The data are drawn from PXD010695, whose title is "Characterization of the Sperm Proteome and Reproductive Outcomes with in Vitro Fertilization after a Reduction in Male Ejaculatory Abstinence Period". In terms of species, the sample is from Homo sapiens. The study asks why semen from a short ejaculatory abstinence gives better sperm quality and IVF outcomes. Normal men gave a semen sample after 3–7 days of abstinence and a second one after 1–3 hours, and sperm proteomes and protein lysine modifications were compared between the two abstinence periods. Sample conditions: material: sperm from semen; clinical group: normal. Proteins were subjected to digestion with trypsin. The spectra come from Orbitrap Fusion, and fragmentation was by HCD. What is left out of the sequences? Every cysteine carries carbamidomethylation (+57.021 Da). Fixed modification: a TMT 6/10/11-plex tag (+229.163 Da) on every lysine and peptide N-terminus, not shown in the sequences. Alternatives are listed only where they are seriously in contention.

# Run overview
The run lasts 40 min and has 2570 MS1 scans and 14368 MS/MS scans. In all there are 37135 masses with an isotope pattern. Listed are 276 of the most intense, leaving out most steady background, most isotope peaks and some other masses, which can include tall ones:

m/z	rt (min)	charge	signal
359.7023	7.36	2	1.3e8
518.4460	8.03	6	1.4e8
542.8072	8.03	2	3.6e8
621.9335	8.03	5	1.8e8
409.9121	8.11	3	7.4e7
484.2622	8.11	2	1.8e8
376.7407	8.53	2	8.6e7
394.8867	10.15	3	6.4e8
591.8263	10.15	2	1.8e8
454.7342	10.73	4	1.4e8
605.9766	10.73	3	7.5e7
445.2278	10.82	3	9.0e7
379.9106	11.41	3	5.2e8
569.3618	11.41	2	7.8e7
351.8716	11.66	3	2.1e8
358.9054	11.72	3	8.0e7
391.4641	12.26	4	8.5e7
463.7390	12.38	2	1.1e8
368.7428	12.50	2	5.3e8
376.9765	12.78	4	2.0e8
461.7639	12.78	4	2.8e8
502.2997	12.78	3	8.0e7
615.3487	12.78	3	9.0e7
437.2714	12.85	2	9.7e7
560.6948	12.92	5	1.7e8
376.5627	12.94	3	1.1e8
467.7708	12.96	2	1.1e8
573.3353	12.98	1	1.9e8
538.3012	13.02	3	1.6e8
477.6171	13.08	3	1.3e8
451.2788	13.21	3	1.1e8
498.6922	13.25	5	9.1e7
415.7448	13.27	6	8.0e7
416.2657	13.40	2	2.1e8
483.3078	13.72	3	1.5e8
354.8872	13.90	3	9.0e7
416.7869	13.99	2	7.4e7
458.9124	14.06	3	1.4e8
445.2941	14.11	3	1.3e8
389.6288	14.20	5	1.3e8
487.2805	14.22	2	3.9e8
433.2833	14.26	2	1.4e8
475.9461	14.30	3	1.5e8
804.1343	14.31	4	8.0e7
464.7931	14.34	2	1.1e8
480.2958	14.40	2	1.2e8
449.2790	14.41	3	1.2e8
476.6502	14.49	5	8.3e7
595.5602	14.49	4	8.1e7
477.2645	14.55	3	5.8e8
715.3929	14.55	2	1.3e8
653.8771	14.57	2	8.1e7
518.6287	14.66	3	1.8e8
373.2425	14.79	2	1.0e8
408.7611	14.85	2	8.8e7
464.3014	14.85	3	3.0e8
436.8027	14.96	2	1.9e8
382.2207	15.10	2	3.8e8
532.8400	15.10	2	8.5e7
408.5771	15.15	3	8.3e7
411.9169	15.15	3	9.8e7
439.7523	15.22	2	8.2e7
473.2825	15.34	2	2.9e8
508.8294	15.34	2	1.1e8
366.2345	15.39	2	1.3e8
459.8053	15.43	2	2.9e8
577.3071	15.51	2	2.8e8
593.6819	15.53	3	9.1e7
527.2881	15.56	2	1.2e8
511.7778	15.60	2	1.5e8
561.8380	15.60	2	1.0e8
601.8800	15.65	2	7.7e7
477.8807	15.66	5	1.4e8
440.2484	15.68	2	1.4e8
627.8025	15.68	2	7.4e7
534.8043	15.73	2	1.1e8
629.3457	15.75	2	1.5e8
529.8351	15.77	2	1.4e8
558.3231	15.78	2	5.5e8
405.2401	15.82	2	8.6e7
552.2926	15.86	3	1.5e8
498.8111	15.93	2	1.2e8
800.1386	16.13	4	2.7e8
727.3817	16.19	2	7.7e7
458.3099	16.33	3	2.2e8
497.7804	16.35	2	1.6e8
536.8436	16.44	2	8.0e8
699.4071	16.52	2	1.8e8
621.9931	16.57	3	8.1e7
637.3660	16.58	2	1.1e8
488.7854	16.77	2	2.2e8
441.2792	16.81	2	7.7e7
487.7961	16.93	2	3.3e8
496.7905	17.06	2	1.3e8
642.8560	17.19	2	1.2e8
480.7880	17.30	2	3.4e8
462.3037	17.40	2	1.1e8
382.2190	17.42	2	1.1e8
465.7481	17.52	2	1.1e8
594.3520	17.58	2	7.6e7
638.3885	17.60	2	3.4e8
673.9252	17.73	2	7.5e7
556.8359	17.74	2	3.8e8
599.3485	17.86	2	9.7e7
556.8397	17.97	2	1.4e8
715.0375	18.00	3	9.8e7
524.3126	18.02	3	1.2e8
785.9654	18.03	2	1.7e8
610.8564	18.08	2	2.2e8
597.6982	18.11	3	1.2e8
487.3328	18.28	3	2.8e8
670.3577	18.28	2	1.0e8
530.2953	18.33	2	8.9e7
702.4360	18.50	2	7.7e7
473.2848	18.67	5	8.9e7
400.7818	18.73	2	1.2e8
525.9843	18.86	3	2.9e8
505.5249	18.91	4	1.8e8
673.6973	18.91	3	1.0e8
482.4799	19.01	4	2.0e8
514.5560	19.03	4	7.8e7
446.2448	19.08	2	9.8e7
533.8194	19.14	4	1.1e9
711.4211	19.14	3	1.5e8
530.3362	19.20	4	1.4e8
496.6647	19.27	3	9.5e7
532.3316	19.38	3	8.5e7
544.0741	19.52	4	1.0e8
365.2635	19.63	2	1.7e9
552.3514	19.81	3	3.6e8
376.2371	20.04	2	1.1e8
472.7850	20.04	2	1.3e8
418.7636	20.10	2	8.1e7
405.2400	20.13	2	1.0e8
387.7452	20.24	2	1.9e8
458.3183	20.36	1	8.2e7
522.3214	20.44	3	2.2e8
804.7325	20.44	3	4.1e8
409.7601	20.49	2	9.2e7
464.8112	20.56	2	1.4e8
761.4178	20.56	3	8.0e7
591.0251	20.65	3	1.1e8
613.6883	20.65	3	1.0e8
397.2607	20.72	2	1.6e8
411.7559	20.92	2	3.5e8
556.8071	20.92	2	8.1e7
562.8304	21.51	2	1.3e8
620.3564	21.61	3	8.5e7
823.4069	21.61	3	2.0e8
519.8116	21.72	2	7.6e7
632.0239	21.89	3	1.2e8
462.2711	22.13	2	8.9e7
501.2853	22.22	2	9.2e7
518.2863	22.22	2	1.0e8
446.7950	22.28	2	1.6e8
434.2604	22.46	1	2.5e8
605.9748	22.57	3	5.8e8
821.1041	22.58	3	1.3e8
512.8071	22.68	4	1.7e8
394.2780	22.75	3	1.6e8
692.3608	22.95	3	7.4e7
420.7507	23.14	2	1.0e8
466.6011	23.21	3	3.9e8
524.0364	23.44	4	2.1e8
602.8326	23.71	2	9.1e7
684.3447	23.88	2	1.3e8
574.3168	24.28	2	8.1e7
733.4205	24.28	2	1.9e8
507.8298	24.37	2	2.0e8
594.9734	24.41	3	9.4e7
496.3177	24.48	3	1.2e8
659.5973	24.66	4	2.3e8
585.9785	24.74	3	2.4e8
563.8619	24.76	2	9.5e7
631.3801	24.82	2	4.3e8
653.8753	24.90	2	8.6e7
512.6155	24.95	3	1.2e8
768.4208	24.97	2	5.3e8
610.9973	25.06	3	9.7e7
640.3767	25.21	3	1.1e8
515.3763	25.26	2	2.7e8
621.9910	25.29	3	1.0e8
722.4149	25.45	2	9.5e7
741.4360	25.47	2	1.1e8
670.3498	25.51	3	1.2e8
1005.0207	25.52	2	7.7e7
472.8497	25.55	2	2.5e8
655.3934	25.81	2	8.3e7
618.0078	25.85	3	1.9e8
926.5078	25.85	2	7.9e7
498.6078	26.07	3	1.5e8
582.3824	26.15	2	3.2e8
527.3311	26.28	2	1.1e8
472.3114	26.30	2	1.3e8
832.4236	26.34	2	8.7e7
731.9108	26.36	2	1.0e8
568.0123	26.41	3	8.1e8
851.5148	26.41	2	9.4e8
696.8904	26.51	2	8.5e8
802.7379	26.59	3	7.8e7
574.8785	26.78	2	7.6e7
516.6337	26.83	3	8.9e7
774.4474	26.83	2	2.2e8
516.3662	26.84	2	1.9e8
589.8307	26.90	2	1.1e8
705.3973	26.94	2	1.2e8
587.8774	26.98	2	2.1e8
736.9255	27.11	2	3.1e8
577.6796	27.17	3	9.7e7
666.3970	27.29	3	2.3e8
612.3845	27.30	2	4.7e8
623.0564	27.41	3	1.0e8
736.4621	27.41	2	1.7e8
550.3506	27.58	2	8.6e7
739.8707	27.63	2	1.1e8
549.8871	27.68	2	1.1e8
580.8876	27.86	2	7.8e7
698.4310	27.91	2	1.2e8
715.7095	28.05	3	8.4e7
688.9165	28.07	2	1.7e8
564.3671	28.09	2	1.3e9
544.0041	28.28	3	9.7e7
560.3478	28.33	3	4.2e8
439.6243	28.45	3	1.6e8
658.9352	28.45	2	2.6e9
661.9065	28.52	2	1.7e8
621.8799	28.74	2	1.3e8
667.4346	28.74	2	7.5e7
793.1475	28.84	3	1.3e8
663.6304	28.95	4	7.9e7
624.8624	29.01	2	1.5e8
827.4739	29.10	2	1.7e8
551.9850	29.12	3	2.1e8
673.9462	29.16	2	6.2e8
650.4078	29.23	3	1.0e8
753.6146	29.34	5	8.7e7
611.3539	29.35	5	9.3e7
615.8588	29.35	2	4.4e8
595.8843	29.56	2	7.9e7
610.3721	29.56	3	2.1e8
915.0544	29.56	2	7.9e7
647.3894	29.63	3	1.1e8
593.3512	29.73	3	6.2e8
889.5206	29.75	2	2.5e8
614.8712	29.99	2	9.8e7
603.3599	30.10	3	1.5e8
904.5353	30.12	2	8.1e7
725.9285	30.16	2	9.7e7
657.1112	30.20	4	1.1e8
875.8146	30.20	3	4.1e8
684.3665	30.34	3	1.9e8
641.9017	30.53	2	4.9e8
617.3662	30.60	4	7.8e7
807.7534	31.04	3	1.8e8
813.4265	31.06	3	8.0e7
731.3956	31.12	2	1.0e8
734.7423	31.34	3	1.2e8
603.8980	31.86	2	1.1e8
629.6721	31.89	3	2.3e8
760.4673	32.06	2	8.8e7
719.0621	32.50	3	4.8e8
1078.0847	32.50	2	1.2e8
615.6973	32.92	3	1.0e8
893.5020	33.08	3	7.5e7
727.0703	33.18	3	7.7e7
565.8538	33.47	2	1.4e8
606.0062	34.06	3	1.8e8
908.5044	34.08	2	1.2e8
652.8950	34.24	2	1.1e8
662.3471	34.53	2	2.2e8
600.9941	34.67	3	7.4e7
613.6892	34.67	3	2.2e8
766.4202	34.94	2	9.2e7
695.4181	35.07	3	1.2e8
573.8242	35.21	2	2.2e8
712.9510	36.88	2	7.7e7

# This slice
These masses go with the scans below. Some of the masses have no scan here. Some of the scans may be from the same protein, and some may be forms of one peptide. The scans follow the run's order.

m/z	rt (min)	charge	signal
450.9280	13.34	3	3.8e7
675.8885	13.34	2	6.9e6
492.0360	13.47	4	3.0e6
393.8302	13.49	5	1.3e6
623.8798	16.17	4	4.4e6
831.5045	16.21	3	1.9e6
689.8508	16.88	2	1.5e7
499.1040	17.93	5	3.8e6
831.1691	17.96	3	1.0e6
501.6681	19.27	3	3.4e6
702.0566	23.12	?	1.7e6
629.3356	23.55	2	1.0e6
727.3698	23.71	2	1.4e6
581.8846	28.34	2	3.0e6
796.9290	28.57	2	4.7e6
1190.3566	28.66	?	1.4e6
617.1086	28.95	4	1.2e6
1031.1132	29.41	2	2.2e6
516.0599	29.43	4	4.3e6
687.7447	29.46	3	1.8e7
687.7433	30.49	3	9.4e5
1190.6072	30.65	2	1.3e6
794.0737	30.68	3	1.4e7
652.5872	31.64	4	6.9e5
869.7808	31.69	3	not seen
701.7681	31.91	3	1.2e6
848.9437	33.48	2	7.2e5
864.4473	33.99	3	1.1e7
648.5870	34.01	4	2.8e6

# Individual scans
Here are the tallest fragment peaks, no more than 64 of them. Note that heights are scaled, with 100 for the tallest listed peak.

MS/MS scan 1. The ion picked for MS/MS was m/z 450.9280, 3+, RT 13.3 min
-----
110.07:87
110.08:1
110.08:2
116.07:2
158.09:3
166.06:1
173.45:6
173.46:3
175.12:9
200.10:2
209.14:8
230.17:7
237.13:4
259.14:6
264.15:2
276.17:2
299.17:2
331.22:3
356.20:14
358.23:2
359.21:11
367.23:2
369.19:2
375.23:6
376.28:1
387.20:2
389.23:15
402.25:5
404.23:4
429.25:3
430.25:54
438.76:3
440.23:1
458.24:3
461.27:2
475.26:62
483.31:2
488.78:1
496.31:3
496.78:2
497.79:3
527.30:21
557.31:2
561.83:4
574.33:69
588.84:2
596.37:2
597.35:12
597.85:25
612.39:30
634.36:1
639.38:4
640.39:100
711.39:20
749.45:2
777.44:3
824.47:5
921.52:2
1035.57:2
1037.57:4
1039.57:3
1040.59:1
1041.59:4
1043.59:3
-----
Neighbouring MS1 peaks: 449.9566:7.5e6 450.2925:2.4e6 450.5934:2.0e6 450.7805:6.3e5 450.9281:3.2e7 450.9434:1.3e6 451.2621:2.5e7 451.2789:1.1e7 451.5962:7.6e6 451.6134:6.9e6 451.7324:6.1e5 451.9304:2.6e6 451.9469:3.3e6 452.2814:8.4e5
Top candidate: EAPLHVAQTR
Match confidence: firm
Could also be: nothing close
Peak assignments:
Imm-H	110.07
y1-NH3	158.09
y1	175.12
internal-AQ	200.10
internal-HV-CO	209.14
intact tag	230.17
internal-HV	237.13
y2-NH3	259.14
y2	276.17
internal-VAQ	299.17
a1	331.22
y6 2+	356.20
b1	359.21
y3-NH3	387.20
b5 2+	389.23
a2	402.25
y3	404.23
b2	430.25
b6 2+	438.76
y4-NH3	458.24
y8 2+	461.27
y4	475.26
y9 2+	496.78
b3	527.30
y5-NH3	557.31
y5	574.33
a4	612.39
b4	640.39
y6	711.39
a5	749.45
b5	777.44
y7	824.47
y8	921.52

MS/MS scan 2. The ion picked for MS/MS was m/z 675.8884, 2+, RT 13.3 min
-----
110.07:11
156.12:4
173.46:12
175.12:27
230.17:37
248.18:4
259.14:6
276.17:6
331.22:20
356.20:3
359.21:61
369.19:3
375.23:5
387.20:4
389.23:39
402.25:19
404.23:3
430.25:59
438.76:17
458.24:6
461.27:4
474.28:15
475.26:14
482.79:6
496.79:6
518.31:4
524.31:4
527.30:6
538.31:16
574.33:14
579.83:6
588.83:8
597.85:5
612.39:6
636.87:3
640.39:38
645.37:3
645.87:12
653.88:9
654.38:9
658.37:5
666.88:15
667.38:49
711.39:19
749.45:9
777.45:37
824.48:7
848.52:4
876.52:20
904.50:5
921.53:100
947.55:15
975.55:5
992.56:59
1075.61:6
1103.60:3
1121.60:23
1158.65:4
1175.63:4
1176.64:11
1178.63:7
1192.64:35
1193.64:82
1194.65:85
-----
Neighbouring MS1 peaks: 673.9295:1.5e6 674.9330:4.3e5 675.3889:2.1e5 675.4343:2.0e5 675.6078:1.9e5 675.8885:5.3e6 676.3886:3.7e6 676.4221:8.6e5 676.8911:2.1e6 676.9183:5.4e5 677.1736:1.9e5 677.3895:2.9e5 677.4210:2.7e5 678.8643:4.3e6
Same neutral mass as scan 1, in a different charge state and at about the same time. Recurring here: scan 1's y4, y5, y6, y6 2+, y7, y8, y8 2+ and y9 2+.
Top candidate: EAPLHVAQTR
Match confidence: firm
Could also be: nothing close
Peak assignments:
Imm-H	110.07
y1	175.12
intact tag	230.17
y2-NH3	259.14
y2	276.17
a1	331.22
y6 2+	356.20
b1	359.21
y3-NH3	387.20
b5 2+	389.23
a2	402.25
y3	404.23
b2	430.25
b6 2+	438.76
y4-NH3	458.24
y8 2+	461.27
b7 2+	474.28
y4	475.26
y9 2+	496.79
internal-PLHVA	518.31
b3	527.30
b8 2+	538.31
y5	574.33
b9-H2O 2+	579.83
b9 2+	588.83
a4	612.39
b4	640.39
parent-H2O 2+	666.88
parent-NH3 2+	667.38
y6	711.39
a5	749.45
b5	777.45
y7	824.48
a6	848.52
b6	876.52
y8-NH3	904.50
y8	921.53
b7	947.55
y9	992.56
b8	1075.61
b9-H2O	1158.65

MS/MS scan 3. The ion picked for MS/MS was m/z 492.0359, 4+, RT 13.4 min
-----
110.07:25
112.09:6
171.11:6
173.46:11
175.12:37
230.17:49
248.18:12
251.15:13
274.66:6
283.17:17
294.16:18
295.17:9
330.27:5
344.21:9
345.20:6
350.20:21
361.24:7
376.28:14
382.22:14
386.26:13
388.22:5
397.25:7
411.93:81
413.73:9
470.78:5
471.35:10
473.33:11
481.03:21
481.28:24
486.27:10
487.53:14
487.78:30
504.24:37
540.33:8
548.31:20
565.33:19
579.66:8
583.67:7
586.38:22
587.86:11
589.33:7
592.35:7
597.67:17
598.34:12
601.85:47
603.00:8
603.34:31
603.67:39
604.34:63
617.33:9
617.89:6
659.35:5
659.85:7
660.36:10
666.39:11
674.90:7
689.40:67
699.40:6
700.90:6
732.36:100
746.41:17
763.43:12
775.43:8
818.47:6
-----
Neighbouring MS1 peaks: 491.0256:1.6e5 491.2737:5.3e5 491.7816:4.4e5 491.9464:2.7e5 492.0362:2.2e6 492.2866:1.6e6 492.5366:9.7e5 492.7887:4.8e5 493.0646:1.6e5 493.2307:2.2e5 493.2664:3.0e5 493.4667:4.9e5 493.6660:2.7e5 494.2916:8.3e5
Top candidate: NCIDLKPTPHRR
Match confidence: firm
Could also be: nothing close
Peak assignments:
Imm-H	110.07
Imm-R-NH3	112.09
y1	175.12
intact tag	230.17
y4-NH3 2+	274.66
y4 2+	283.17
b1	344.21
y6 2+	382.22
y8 3+	411.93
internal-LK	471.35
parent-H2O 4+	487.53
parent-NH3 4+	487.78
b2	504.24
y4-NH3	548.31
y4	565.33
internal-DLK	586.38
a3	589.33
b11 3+	597.67
b6 2+	601.85
b3	617.33
y9 2+	674.90
b8 2+	700.90
b4	732.36
y6-NH3	746.41
y6	763.43

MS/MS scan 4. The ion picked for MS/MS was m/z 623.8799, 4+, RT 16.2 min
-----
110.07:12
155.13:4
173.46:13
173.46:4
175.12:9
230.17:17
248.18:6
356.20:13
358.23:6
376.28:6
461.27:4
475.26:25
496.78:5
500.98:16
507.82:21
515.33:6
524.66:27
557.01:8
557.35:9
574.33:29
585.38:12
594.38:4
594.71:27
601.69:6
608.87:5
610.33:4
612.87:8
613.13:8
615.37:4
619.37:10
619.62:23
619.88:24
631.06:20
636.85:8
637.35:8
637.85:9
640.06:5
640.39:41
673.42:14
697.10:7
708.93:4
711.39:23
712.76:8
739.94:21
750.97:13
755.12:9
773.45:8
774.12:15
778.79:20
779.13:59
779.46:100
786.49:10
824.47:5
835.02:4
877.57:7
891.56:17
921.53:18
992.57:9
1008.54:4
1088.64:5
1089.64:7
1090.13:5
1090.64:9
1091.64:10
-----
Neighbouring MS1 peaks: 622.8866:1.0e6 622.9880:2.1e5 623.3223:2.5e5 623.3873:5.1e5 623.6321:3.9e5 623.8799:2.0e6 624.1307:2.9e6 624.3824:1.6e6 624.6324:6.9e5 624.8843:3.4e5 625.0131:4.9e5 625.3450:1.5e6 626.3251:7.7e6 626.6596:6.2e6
Against scan 2, the neutral mass is about 1141.73 Da heavier. The peaks in common include scan 2's y5, y6, y6 2+, y7, y8, y8 2+, y9 and y9 2+.
Top candidate: QAIKDKEAPLHVAQTR
Match confidence: firm
Could also be: nothing close
Peak assignments:
Imm-H	110.07
y1	175.12
intact tag	230.17
y6 2+	356.20
b1	358.23
y8 2+	461.27
y4	475.26
y9 2+	496.78
b7 3+	500.98
b5 2+	507.82
b8 3+	524.66
b9 3+	557.01
b9 3+ isotope	557.35
y5	574.33
b10 3+	594.71
parent-H2O 4+	619.37
parent-NH3 4+	619.62
parent-NH3 4+ isotope	619.88
b11 3+	640.39
b12 3+	673.42
b13 3+	697.10
y6	711.39
y11 2+	739.94
b7 2+	750.97
b8 2+	786.49
y7	824.47
b9 2+	835.02
b10 2+	891.56
y8	921.53
y9	992.57

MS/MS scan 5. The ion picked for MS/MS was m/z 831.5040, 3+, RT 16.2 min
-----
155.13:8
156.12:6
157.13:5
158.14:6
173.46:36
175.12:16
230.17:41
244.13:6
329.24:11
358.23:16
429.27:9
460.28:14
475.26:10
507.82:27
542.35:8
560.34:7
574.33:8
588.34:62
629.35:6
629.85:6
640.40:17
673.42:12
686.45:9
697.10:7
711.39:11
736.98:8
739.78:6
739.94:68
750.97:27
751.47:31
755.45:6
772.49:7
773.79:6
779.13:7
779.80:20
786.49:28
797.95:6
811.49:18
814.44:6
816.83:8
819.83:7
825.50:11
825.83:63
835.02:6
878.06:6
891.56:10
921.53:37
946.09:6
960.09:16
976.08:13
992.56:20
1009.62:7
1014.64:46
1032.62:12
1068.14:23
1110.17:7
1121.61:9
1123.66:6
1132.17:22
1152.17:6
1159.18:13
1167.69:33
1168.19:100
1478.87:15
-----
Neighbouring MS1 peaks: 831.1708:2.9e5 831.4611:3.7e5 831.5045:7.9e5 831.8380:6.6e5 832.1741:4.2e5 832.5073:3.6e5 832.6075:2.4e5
The same neutral mass as scan 4, at another charge and at about the same time. The peaks in common include scan 4's b10 2+, y1, y4, y5, y6, y8, y9 and y11 2+.
Top candidate: QAIKDKEAPLHVAQTR
Match confidence: firm
Could also be: nothing close
Peak assignments:
y1	175.12
intact tag	230.17
b1	358.23
b2	429.27
y4	475.26
b5 2+	507.82
b3	542.35
y5	574.33
b6 2+	686.45
y6	711.39
y11 2+	739.94
b7 2+	750.97
b7 2+ isotope	751.47
b8 2+	786.49
parent-H2O 3+	825.50
parent-NH3 3+	825.83
b9 2+	835.02
b10 2+	891.56
y8	921.53
b11 2+	960.09
y13 2+	976.08
y9	992.56
b12 2+	1009.62
b5	1014.64
y14 2+	1032.62
y15 2+	1068.14
y10	1121.61
y11	1478.87

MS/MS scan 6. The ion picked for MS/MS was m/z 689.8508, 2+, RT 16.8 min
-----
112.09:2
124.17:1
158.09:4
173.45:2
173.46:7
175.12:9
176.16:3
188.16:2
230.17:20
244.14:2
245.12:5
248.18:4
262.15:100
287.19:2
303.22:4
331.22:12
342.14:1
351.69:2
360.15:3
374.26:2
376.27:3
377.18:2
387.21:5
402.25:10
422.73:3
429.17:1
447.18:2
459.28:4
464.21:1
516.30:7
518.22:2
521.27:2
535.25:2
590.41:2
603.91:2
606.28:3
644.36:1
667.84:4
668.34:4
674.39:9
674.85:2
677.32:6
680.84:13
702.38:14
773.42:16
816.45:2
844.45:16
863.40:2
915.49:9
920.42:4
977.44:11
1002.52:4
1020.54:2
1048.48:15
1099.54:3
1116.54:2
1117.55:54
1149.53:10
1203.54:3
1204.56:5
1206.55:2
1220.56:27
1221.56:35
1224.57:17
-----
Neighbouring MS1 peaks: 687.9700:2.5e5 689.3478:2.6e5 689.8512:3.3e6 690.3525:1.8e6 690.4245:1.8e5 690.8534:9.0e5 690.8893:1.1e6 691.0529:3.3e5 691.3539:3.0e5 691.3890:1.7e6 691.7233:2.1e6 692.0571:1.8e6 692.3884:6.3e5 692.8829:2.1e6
Top candidate: TAGGWAAASDSR
Match confidence: firm
Could also be: nothing close
Peak assignments:
Imm-R-NH3	112.09
y1-NH3	158.09
y1	175.12
intact tag	230.17
y2-H2O	244.14
y2-NH3	245.12
y2	262.15
a1	303.22
b1	331.22
y3-NH3	360.15
a2	374.26
y3	377.18
b2	402.25
y4-NH3	447.18
b3	459.28
y4	464.21
b4	516.30
y5-NH3	518.22
y5	535.25
y6	606.28
a5	674.39
y7	677.32
parent-H2O 2+	680.84
b5	702.38
b6	773.42
a7	816.45
b7	844.45
y8	863.40
b8	915.49
y9	920.42
y10	977.44
b9	1002.52
y11	1048.48
b10-H2O	1099.54
b10	1117.55

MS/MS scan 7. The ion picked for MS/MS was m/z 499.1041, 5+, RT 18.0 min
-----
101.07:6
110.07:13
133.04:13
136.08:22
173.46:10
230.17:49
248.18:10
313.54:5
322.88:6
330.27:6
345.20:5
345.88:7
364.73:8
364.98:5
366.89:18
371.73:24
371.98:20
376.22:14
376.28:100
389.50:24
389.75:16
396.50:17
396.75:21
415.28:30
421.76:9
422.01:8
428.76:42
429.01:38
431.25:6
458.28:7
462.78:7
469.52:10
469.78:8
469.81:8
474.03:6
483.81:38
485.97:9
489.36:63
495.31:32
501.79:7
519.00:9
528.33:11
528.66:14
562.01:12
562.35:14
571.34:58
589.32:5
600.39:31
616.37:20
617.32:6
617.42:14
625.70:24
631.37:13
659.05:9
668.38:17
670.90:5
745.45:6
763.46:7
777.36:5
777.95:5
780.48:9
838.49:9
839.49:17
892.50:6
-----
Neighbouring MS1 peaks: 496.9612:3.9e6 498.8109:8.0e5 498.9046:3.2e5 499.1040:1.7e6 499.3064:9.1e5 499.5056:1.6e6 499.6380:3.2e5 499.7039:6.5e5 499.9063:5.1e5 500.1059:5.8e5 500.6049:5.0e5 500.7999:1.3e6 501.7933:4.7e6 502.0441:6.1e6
Top candidate: LKEHCKVEYQIK
Match confidence: firm
Could also be: nothing close
Peak assignments:
Imm-Q	101.07
Imm-H	110.07
Imm-C(cam)	133.04
Imm-Y	136.08
intact tag	230.17
b4 3+	322.88
b5 3+	376.22
y1	376.28
b3 2+	415.28
b4 2+	483.81
y2	489.36
b6 3+	495.31
b7 3+	528.33
b7 3+ isotope	528.66
b8 3+	571.34
y3-NH3	600.39
y3	617.42
b9 3+	625.70
b10 3+	668.38
y4	780.48
y5-NH3	892.50

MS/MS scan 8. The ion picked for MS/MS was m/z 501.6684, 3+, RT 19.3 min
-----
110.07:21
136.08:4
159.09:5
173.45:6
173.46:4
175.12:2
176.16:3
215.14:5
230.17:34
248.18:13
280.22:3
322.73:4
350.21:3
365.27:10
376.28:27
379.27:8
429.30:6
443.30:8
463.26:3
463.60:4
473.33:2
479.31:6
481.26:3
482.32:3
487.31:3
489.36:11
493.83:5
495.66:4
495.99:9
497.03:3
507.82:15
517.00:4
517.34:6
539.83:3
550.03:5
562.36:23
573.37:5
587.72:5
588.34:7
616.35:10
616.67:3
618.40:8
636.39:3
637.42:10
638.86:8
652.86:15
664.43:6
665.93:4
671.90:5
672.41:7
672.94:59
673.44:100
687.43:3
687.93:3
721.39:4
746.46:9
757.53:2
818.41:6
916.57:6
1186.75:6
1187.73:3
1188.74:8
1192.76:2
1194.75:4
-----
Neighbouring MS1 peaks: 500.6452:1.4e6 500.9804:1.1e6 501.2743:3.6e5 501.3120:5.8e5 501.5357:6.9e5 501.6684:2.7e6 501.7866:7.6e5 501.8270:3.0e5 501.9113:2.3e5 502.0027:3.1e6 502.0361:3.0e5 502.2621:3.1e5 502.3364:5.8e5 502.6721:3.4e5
Top candidate: KGLQELK
Match confidence: firm
Could also be: nothing close
Peak assignments:
intact tag	230.17
b2 2+	322.73
y1	376.28
b3 2+	379.27
b4 2+	443.30
y2	489.36
parent-H2O 3+	495.66
parent-NH3 3+	495.99
b5 2+	507.82
y3	618.40
y4	746.46
b3	757.53
y6	916.57

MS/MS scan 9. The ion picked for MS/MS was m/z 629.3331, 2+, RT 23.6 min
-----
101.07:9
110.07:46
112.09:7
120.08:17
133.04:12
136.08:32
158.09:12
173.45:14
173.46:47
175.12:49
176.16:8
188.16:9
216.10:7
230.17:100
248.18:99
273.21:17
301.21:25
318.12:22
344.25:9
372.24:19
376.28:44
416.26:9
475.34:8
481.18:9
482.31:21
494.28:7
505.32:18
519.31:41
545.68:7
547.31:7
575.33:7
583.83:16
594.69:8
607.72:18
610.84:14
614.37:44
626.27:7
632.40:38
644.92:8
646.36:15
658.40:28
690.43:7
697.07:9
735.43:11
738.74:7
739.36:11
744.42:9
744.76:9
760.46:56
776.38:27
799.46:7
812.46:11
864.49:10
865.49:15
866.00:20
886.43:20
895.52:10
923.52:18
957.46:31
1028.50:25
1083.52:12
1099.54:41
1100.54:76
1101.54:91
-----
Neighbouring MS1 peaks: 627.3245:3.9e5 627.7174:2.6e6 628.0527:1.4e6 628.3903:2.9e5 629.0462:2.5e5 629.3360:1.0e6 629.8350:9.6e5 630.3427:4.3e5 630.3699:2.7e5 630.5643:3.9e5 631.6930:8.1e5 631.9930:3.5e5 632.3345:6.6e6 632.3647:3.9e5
Top candidate: AAFLQYCR
Match confidence: firm
Could also be: nothing close
Peak assignments:
Imm-Q	101.07
Imm-R-NH3	112.09
Imm-F	120.08
Imm-C(cam)	133.04
Imm-Y	136.08
y1-NH3	158.09
y1	175.12
intact tag	230.17
a1	273.21
b1	301.21
y2-NH3	318.12
a2	344.25
b2	372.24
y3-NH3	481.18
b3	519.31
y4	626.27
b4	632.40
y5	739.36
b5	760.46
y6	886.43
a6	895.52
b6	923.52
y7	957.46

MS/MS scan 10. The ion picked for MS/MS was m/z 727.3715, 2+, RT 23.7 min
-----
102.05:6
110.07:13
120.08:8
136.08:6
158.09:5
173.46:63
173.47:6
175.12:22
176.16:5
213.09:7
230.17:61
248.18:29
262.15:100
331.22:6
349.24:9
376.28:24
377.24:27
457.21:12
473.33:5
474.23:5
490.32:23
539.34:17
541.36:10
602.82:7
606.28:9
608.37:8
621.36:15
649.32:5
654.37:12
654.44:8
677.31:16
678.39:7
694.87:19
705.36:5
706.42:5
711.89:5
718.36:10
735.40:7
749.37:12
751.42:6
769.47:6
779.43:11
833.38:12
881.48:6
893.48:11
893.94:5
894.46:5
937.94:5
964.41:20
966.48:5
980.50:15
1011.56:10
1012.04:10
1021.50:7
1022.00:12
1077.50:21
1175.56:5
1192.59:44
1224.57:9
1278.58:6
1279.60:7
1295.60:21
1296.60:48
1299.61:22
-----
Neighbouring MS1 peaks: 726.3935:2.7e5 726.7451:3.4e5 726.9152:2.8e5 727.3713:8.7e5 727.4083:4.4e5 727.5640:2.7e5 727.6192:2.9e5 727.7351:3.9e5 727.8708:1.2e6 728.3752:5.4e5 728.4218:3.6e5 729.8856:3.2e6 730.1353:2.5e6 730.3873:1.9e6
Top candidate: FLMGTNSPDSR
Match confidence: firm
Could also be: nothing close
Peak assignments:
Imm-F	120.08
y1-NH3	158.09
y1	175.12
internal-PD	213.09
intact tag	230.17
y2	262.15
a1	349.24
b1	377.24
y4-NH3	457.21
y4	474.23
b2	490.32
b3	621.36
b4	678.39
parent-H2O 2+	718.36
b5	779.43
y8	833.38
b6	893.48
y9	964.41
b7	980.50
y10	1077.50
b9-NH3	1175.56
b9	1192.59

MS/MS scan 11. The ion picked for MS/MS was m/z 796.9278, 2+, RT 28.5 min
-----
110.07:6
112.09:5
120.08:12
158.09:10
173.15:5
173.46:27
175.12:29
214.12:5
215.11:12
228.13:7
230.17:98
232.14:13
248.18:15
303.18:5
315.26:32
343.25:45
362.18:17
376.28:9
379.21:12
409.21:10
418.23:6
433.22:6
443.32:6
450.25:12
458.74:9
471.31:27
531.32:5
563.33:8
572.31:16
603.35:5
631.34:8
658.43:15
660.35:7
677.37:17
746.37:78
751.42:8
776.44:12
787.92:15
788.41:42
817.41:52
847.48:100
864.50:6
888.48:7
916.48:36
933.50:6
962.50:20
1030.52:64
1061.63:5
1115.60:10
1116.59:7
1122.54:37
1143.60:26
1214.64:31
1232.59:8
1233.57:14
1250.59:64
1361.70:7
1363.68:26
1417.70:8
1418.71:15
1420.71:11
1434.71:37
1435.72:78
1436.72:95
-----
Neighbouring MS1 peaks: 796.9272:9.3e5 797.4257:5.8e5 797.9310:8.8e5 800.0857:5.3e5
Top candidate: LQCDAVNLAFGR
Match confidence: firm
Could also be: nothing close
Peak assignments:
Imm-R-NH3	112.09
Imm-F	120.08
y1-NH3	158.09
y1	175.12
internal-VN	214.12
y2-NH3	215.11
internal-NL	228.13
intact tag	230.17
y2	232.14
a1	315.26
b1	343.25
y3-NH3	362.18
y3	379.21
y4-NH3	433.22
a2	443.32
y4	450.25
b2	471.31
y5	563.33
a3	603.35
b3	631.34
y6-NH3	660.35
y6	677.37
b4	746.37
y7	776.44
parent-H2O 2+	787.92
parent-NH3 2+	788.41
b5	817.41
y8	847.48
a6	888.48
b6	916.48
y9	962.50
b7	1030.52
a8	1115.60
y10	1122.54
b8	1143.60
b9	1214.64
y11-H2O	1232.59
y11-NH3	1233.57
y11	1250.59
b10	1361.70

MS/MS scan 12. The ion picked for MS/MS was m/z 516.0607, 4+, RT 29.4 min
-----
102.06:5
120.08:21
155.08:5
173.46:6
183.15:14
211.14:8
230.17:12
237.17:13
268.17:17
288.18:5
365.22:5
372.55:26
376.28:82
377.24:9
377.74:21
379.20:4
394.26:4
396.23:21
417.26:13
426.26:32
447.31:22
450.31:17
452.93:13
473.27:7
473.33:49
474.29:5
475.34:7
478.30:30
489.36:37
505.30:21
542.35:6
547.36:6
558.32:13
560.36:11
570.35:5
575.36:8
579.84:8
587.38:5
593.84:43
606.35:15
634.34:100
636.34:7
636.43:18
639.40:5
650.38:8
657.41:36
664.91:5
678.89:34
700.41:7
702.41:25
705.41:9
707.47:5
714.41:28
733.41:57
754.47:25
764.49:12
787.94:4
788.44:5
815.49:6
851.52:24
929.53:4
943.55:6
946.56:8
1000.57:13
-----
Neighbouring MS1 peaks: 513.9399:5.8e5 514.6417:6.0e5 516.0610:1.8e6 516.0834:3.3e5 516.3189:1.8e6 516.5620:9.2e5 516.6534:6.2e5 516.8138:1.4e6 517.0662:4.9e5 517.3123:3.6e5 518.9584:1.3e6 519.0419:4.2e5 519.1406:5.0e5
Top candidate: FQEVPLGPLPPPSPK
Match confidence: firm
Could also be: nothing close
Peak assignments:
Imm-E	102.06
Imm-F	120.08
internal-GP	155.08
internal-PL-CO	183.15
internal-PL	211.14
intact tag	230.17
y2 2+	237.17
internal-PLG	268.17
internal-PLGP	365.22
y1	376.28
b1	377.24
y5 2+	377.74
internal-PPPS	379.20
y6-H2O 2+	417.26
y6 2+	426.26
y2	473.33
y7-NH3 2+	474.29
internal-PLGPL	478.30
b2	505.30
y3-H2O	542.35
y3	560.36
internal-PLGPLP	575.36
a3	606.35
b3	634.34
y4-H2O	639.40
y4	657.41
y11 2+	664.91
a4	705.41
b4	733.41
y5	754.47
y6	851.52
b6	943.55
b7	1000.57

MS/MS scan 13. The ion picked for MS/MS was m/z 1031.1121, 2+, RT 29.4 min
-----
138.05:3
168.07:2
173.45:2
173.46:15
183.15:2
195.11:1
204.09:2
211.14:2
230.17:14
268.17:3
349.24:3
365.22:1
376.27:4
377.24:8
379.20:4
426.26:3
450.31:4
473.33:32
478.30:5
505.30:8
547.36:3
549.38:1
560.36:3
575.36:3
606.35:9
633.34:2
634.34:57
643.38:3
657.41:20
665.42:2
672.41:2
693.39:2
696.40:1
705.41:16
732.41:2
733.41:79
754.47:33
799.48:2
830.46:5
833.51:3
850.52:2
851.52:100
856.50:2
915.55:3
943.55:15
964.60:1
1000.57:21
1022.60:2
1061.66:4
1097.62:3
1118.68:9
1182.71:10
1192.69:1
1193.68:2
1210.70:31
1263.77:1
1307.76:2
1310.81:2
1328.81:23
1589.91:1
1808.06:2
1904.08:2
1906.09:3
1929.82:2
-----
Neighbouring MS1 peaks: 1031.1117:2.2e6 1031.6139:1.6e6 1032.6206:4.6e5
Same neutral mass as scan 12, in a different charge state and at about the same time. Shared peaks include that scan's b6, b7, y1, y2, y3, y4, y5 and y6.
Top candidate: FQEVPLGPLPPPSPK
Match confidence: firm
Could also be: nothing close
Peak assignments:
internal-PL-CO	183.15
internal-PP	195.11
internal-PL	211.14
intact tag	230.17
internal-PLG	268.17
a1	349.24
internal-PLGP	365.22
y1	376.27
b1	377.24
internal-PPPS	379.20
y2	473.33
internal-PLGPL	478.30
b2	505.30
y3	560.36
internal-PLGPLP	575.36
a3	606.35
b3	634.34
y4	657.41
a4	705.41
b4	733.41
y5	754.47
b5	830.46
y6-H2O	833.51
y6	851.52
a6	915.55
b6	943.55
y7	964.60
b7	1000.57
parent-NH3 2+	1022.60
y8	1061.66
b8	1097.62
y9	1118.68
a9	1182.71
b9-H2O	1192.69
b9-NH3	1193.68
b9	1210.70
b10	1307.76
y11-H2O	1310.81
y11	1328.81

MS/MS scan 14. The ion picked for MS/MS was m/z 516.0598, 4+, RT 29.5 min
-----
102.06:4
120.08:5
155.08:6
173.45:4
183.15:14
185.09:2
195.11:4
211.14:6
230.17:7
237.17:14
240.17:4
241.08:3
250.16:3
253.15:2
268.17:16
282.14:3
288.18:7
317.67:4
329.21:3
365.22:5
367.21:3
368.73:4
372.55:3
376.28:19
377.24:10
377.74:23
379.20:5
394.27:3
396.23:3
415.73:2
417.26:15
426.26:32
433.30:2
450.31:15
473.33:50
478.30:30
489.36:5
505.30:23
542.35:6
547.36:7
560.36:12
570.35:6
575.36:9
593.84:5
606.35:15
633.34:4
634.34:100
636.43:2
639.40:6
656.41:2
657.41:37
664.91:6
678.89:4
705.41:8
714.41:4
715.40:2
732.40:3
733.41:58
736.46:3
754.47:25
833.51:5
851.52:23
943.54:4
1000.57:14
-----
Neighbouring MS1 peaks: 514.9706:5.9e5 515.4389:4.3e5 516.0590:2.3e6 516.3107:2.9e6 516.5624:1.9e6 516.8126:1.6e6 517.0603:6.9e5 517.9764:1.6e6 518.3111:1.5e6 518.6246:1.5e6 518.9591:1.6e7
Same neutral mass as scan 13, in a different charge state and at about the same time. Shared peaks include that scan's b6, b7, y1, y2, y3, y4, y5 and y6.
Top candidate: FQEVPLGPLPPPSPK
Match confidence: firm
Could also be: nothing close
Peak assignments:
Imm-E	102.06
Imm-F	120.08
internal-GP	155.08
internal-PL-CO	183.15
internal-PS	185.09
internal-PP	195.11
internal-PL	211.14
intact tag	230.17
y2 2+	237.17
internal-PLG	268.17
internal-PPS	282.14
y4 2+	329.21
internal-PLGP	365.22
y5-H2O 2+	368.73
y1	376.28
b1	377.24
y5 2+	377.74
internal-PPPS	379.20
y6-H2O 2+	417.26
y6 2+	426.26
y2	473.33
internal-PLGPL	478.30
b2	505.30
y3-H2O	542.35
y3	560.36
internal-PLGPLP	575.36
a3	606.35
b3	634.34
y4-H2O	639.40
y4	657.41
y11 2+	664.91
a4	705.41
b4-H2O	715.40
b4	733.41
y5-H2O	736.46
y5	754.47
y6-H2O	833.51
y6	851.52
b6	943.54
b7	1000.57

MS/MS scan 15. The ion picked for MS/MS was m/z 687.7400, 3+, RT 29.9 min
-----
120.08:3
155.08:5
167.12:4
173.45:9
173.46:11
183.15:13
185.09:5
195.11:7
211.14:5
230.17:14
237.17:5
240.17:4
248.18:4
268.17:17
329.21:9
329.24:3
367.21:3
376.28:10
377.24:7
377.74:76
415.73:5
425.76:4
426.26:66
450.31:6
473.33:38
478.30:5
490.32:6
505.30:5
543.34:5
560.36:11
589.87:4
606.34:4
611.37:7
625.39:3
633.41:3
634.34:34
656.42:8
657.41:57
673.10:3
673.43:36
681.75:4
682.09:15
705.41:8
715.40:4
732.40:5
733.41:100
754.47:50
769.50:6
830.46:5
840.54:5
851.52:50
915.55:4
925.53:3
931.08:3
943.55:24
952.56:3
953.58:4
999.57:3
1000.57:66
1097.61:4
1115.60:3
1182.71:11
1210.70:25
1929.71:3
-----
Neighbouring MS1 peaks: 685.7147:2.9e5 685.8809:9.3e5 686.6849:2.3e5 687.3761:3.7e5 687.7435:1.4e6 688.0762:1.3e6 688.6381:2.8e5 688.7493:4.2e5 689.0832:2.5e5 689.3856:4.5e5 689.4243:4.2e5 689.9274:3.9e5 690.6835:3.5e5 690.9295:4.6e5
Same neutral mass as scan 13, in a different charge state. Shared peaks include that scan's b8, b9, y1, y2, y3, y4, y5 and y6.
Top candidate: FQEVPLGPLPPPSPK
Match confidence: good
Could also be: nothing close
Peak assignments:
Imm-F	120.08
internal-GP	155.08
internal-PP-CO	167.12
internal-PL-CO	183.15
internal-PS	185.09
internal-PP	195.11
internal-PL	211.14
intact tag	230.17
y2 2+	237.17
internal-PLG	268.17
y4 2+	329.21
y1	376.28
b1	377.24
y5 2+	377.74
y6 2+	426.26
y2	473.33
internal-PLGPL	478.30
b2	505.30
y3-NH3	543.34
y3	560.36
a3	606.34
b3	634.34
y4	657.41
a4	705.41
b4-H2O	715.40
b4	733.41
y5	754.47
b5	830.46
y6	851.52
a6	915.55
b6-H2O	925.53
b6	943.55
b7	1000.57
b8	1097.61
a9	1182.71
b9	1210.70

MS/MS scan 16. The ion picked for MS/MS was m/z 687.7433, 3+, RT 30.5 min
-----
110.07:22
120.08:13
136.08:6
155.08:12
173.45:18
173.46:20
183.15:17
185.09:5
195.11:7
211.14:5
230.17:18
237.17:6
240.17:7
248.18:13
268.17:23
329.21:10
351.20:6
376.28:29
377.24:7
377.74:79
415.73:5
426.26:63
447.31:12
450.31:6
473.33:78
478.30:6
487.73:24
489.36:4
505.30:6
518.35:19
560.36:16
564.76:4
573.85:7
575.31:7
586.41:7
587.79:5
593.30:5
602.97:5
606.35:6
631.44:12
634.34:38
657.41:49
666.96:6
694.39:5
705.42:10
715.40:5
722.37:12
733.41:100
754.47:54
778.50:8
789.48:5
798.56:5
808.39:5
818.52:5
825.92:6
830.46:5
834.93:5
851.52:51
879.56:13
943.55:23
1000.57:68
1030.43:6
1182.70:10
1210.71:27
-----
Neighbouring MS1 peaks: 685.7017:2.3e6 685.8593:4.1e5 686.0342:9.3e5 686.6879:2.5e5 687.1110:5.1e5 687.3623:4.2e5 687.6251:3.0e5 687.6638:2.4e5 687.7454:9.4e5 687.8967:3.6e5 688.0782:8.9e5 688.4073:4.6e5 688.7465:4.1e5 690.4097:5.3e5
Same neutral mass as scan 13, at another charge. Recurring here: scan 13's b7, b9, y1, y2, y3, y4, y5 and y6.
Top candidate: FQEVPLGPLPPPSPK
Match confidence: firm
Could also be: nothing close
Peak assignments:
Imm-F	120.08
internal-GP	155.08
internal-PL-CO	183.15
internal-PS	185.09
internal-PP	195.11
internal-PL	211.14
intact tag	230.17
y2 2+	237.17
internal-PLG	268.17
y4 2+	329.21
y1	376.28
b1	377.24
y5 2+	377.74
y6 2+	426.26
y2	473.33
internal-PLGPL	478.30
b2	505.30
y3	560.36
a3	606.35
b3	634.34
y4	657.41
a4	705.42
b4-H2O	715.40
b4	733.41
y5	754.47
b5	830.46
y6	851.52
b6	943.55
b7	1000.57
a9	1182.70
b9	1210.71

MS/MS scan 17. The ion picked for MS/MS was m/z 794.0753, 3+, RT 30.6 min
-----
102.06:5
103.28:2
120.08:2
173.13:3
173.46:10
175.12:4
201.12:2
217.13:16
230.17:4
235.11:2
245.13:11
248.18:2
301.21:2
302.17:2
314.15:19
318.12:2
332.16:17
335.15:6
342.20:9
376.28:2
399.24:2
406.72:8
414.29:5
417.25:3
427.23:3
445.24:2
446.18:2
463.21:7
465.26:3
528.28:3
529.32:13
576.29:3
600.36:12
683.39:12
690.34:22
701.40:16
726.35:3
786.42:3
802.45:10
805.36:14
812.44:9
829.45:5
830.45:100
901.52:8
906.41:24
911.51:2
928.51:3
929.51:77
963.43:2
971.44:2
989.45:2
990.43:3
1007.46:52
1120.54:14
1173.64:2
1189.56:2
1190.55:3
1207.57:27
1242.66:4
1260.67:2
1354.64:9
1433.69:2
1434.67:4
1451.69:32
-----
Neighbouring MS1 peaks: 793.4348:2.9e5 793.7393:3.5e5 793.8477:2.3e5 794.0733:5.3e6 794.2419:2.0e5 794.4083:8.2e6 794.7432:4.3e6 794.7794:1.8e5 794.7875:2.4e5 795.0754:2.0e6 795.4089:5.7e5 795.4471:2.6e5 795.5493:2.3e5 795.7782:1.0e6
Top candidate: ALDATEVPFSITTDNLQCR
Match confidence: firm
Could also be: nothing close
Peak assignments:
Imm-E	102.06
Imm-F	120.08
internal-SI-CO	173.13
y1	175.12
internal-SI	201.12
internal-PF-CO	217.13
intact tag	230.17
internal-FS	235.11
internal-PF	245.13
b1	301.21
internal-SIT	302.17
internal-PFS-H2O	314.15
y2-NH3	318.12
internal-PFS	332.16
y2	335.15
b2	414.29
internal-PFSI	445.24
y3-NH3	446.18
y3	463.21
b3	529.32
y4	576.29
b4	600.36
b5-H2O	683.39
y5	690.34
b5	701.40
y12 2+	726.35
a6	802.45
y6	805.36
b6-H2O	812.44
b6	830.45
a7	901.52
y7	906.41
b7-H2O	911.51
b7	929.51
y8-H2O	989.45
y8-NH3	990.43
y8	1007.46
y9	1120.54
b9	1173.64
y10-H2O	1189.56
y10-NH3	1190.55
y10	1207.57
b10-H2O	1242.66
b10	1260.67
y11	1354.64
y12-H2O	1433.69
y12-NH3	1434.67
y12	1451.69

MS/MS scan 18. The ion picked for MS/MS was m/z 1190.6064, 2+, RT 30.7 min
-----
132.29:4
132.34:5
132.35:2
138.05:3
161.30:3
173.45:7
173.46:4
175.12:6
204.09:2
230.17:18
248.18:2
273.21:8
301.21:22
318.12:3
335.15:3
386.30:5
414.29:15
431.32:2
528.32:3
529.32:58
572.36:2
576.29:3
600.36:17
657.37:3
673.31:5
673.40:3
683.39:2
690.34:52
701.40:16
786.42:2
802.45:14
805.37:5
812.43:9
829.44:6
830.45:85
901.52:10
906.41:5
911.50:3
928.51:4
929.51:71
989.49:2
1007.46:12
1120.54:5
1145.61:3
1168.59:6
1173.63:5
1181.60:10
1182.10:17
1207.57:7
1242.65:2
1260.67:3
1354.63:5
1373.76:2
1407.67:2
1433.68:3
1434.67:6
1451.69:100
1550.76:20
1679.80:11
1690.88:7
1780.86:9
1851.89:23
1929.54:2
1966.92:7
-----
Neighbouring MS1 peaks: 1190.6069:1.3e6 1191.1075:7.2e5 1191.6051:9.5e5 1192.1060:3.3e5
Same neutral mass as scan 17, in a different charge state and at about the same time. Shared peaks include scan 17's y5, y6, y7, y8, y9, y10, y11 and y12.
Top candidate: ALDATEVPFSITTDNLQCR
Match confidence: firm
Could also be: nothing close
Peak assignments:
y1	175.12
intact tag	230.17
a1	273.21
b1	301.21
y2-NH3	318.12
y2	335.15
a2	386.30
b2	414.29
b3	529.32
a4	572.36
y4	576.29
b4	600.36
y5-NH3	673.31
b5-H2O	683.39
y5	690.34
b5	701.40
a6	802.45
y6	805.37
b6-H2O	812.43
b6	830.45
a7	901.52
y7	906.41
b7-H2O	911.50
b7	929.51
y8	1007.46
y9	1120.54
b9	1173.63
parent-H2O 2+	1181.60
parent-NH3 2+	1182.10
y10	1207.57
b10-H2O	1242.65
b10	1260.67
y11	1354.63
b11	1373.76
y12-H2O	1433.68
y12-NH3	1434.67
y12	1451.69
y13	1550.76
y14	1679.80
b14	1690.88
y15	1780.86
y16	1851.89
y17	1966.92

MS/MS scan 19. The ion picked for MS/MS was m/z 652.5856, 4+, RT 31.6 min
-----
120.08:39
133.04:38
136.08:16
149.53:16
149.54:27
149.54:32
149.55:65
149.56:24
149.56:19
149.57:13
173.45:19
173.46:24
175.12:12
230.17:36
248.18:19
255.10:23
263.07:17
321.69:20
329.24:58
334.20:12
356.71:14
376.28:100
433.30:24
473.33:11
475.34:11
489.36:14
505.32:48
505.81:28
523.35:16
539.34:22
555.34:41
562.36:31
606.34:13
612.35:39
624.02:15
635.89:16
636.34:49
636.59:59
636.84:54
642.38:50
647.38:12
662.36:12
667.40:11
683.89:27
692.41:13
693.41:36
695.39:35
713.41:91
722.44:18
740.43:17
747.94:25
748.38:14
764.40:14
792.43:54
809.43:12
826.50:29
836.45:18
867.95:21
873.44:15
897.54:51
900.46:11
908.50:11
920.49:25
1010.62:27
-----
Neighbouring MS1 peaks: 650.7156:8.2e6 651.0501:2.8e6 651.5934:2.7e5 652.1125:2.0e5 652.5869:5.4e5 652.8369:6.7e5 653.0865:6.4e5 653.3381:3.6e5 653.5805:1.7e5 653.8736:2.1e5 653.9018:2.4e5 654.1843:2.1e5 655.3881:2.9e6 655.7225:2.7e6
Top candidate: VPEGTCSDM[+15.9949]DFLIALAHEK
Match confidence: firm
Could also be: nothing close
Peak assignments:
Imm-F	120.08
Imm-C(cam)	133.04
intact tag	230.17
internal-DM[+15.9949]	263.07
y3 2+	321.69
b1	329.24
y1	376.28
y2	505.32
y7 2+	505.81
b3	555.34
y8 2+	562.36
b4	612.35
y9 2+	635.89
parent-CH4SO 4+	636.59
parent-CH4SO 4+ isotope	636.84
y3	642.38
y10 2+	693.41
b5-H2O	695.39
b5	713.41
y5	826.50
y13 2+	867.95
b6	873.44
y6	897.54
y7	1010.62

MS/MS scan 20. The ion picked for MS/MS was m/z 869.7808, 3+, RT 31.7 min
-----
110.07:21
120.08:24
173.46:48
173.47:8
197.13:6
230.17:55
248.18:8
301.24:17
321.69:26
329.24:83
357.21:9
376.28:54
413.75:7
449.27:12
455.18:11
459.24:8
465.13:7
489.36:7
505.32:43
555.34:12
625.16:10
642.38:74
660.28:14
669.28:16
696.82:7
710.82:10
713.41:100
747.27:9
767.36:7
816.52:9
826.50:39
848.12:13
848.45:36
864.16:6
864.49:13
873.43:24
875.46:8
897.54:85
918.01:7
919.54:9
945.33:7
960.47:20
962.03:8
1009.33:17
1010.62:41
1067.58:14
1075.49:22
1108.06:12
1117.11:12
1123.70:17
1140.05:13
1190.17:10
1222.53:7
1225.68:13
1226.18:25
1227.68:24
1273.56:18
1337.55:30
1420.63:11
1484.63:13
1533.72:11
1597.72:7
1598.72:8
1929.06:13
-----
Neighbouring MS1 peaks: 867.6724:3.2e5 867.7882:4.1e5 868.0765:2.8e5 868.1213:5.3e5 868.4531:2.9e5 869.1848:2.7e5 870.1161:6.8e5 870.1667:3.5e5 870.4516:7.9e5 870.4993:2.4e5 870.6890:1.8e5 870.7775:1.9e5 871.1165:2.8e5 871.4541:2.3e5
The same neutral mass as scan 19, at another charge and at about the same time. The peaks in common include that scan's b6, y1, y2, y3, y3 2+, y5, y6 and y7.
Top candidate: VPEGTCSDM[+15.9949]DFLIALAHEK
Match confidence: firm
Could also be: nothing close
Peak assignments:
Imm-H	110.07
Imm-F	120.08
intact tag	230.17
a1	301.24
y3 2+	321.69
b1	329.24
y4 2+	357.21
y1	376.28
y5 2+	413.75
y6 2+	449.27
internal-SDM[+15.9949]D	465.13
y2	505.32
b3	555.34
y3	642.38
y5	826.50
parent-CH4SO 3+	848.45
b6	873.43
y6	897.54
b7	960.47
y7	1010.62
b8	1075.49
y8	1123.70
y18 2+	1140.05
b9	1222.53
b10-CH4SO	1273.56
b10	1337.55
b11-CH4SO	1420.63
b11	1484.63
b12	1597.72
b12 isotope	1598.72

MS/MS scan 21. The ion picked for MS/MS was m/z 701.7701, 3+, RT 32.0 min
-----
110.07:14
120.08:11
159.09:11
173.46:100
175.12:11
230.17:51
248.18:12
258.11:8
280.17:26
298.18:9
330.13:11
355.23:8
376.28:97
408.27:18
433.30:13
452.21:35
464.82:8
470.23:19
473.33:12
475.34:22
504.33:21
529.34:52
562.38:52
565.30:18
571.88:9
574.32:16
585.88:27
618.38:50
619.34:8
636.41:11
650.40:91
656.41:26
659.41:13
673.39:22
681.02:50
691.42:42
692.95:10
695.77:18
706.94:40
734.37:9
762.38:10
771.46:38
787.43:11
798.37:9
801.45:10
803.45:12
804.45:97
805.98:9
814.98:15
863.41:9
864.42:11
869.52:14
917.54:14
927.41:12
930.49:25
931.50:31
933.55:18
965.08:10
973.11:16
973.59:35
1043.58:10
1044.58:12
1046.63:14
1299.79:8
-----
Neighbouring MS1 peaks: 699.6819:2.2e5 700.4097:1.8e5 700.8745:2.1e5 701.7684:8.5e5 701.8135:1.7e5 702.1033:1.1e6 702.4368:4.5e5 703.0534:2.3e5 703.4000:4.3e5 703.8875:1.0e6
Top candidate: VKELELELESVK
Match confidence: firm
Could also be: nothing close
Peak assignments:
intact tag	230.17
y1	376.28
b3 2+	408.27
b4 2+	464.82
y2	475.34
b5 2+	529.34
y3	562.38
b6 2+	585.88
b7 2+	650.40
y4	691.42
parent-H2O 3+	695.77
b8 2+	706.94
b9 2+	771.46
b10-H2O 2+	805.98
b10 2+	814.98
y6	933.55
y7	1046.63
b7	1299.79

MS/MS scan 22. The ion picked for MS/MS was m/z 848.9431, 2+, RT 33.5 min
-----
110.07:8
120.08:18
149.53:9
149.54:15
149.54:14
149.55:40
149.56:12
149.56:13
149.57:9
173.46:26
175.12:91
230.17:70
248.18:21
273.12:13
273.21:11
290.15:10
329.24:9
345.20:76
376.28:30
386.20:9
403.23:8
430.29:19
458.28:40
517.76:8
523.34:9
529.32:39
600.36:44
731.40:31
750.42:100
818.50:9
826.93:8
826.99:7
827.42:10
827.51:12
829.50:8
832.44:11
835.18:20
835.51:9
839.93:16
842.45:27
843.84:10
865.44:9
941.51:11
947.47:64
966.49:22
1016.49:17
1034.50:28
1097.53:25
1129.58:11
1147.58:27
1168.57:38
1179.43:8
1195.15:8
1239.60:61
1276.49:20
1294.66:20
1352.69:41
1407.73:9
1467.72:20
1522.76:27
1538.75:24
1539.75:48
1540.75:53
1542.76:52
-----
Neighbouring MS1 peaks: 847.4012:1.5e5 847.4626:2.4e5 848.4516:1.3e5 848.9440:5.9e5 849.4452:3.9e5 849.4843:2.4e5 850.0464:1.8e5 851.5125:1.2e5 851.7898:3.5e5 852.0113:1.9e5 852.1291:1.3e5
Top candidate: DIAAMTN[+0.9840]SLFIDR
Match confidence: firm
Could also be: nothing close
Peak assignments:
Imm-F	120.08
y1	175.12
intact tag	230.17
y2-NH3	273.12
y2	290.15
b1	345.20
y3-NH3	386.20
y3	403.23
a2	430.29
b2	458.28
b3	529.32
b4	600.36
b5	731.40
y6	750.42
b6	832.44
parent-H2O 2+	839.93
y7	865.44
b7	947.47
y8	966.49
b8-H2O	1016.49
b8	1034.50
y9	1097.53
b9-H2O	1129.58
b9	1147.58
y10	1168.57
y11	1239.60
b10	1294.66
y12	1352.69
b11	1407.73
b12	1522.76

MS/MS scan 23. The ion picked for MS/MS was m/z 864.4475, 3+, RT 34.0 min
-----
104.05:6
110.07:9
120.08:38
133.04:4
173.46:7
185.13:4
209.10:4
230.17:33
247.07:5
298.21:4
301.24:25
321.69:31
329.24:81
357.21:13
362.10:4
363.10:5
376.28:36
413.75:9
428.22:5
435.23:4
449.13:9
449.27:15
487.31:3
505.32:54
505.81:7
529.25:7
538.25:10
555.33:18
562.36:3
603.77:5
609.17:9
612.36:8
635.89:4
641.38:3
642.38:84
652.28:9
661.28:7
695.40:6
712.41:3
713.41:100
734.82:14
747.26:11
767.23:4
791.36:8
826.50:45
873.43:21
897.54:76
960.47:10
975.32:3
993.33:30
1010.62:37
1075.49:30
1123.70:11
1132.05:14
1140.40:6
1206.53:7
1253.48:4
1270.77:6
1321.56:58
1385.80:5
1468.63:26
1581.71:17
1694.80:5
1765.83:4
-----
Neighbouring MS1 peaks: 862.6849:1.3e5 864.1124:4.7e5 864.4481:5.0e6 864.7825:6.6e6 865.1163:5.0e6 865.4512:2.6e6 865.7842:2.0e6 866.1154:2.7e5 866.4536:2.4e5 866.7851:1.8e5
Compared with scan 19, this peptide measures about 15.99 Da lighter. Recurring here: scan 19's y3, y3 2+, y5, y6, y7, y7 2+, y8 2+ and y9 2+.
Top candidate: VPEGTCSDMDFLIALAHEK
Match confidence: firm
Could also be: nothing close
Peak assignments:
Imm-M	104.05
Imm-H	110.07
Imm-F	120.08
Imm-C(cam)	133.04
internal-IA	185.13
internal-AH	209.10
intact tag	230.17
internal-DM	247.07
internal-LIA	298.21
a1	301.24
y3 2+	321.69
b1	329.24
y4 2+	357.21
internal-DMD	362.10
internal-CSD	363.10
y1	376.28
y5 2+	413.75
internal-SDMD	449.13
y6 2+	449.27
y2-H2O	487.31
y2	505.32
y7 2+	505.81
b3	555.33
y8 2+	562.36
b4	612.36
y9 2+	635.89
y3	642.38
b5-H2O	695.40
y5	826.50
b6	873.43
y6	897.54
b7	960.47
y7	1010.62
b8	1075.49
y8	1123.70
y18 2+	1132.05
b9	1206.53
y9	1270.77
b10	1321.56
y10	1385.80
b11	1468.63
b12	1581.71
b13	1694.80
b14	1765.83

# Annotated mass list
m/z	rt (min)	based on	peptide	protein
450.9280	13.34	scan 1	EAPLHVAQTR	TEKT4
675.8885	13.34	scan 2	EAPLHVAQTR	TEKT4
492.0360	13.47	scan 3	NCIDLKPTPHRR	EFHC2
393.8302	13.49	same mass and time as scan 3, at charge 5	NCIDLKPTPHRR	EFHC2
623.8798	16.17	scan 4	QAIKDKEAPLHVAQTR	TEKT4
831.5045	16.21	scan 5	QAIKDKEAPLHVAQTR	TEKT4
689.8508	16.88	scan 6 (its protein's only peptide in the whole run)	TAGGWAAASDSR	GGT1 (or a close relative) (rests on one peptide)
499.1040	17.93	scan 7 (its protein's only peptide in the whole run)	LKEHCKVEYQIK	CMBL (rests on one peptide)
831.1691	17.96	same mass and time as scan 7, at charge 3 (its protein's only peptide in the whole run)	LKEHCKVEYQIK	CMBL (rests on one peptide)
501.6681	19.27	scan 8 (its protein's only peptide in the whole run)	KGLQELK	SPR (rests on one peptide)
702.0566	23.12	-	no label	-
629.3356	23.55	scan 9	AAFLQYCR	NUP133
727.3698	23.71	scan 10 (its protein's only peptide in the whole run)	FLMGTNSPDSR	SUMF2 (rests on one peptide)
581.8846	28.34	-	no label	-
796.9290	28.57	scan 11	LQCDAVNLAFGR	TEKT4
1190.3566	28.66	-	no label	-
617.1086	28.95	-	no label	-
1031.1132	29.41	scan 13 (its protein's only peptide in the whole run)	FQEVPLGPLPPPSPK	GLB1L (rests on one peptide)
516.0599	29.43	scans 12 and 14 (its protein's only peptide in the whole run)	FQEVPLGPLPPPSPK	GLB1L (rests on one peptide)
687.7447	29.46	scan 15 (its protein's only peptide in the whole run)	FQEVPLGPLPPPSPK	GLB1L (rests on one peptide)
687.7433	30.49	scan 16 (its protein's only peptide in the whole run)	FQEVPLGPLPPPSPK	GLB1L (rests on one peptide)
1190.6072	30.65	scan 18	ALDATEVPFSITTDNLQCR	TEKT4
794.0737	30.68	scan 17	ALDATEVPFSITTDNLQCR	TEKT4
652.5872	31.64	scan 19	VPEGTCSDM[+15.9949]DFLIALAHEK	EFHC2
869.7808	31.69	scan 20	VPEGTCSDM[+15.9949]DFLIALAHEK	EFHC2
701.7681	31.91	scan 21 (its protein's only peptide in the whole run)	VKELELELESVK	OFD1 (rests on one peptide)
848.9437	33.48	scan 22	DIAAMTN[+0.9840]SLFIDR	TEKT4
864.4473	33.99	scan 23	VPEGTCSDMDFLIALAHEK	EFHC2
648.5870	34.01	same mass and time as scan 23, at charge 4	VPEGTCSDMDFLIALAHEK	EFHC2

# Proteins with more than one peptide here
- Scans 1, 2, 4, 5, 11, 17, 18 and 22: 5 peptides of Tektin-4 (TEKT4, Q8WW24). These scans cover residues 129-147, 283-294, 329-344 and 403-415 of its 435 residues.
- Scans 3, 19, 20 and 23: 2 peptides of EF-hand domain-containing family member C2 (EFHC2, Q5JST6). These scans cover residues 406-417 and 609-627 of its 749 residues.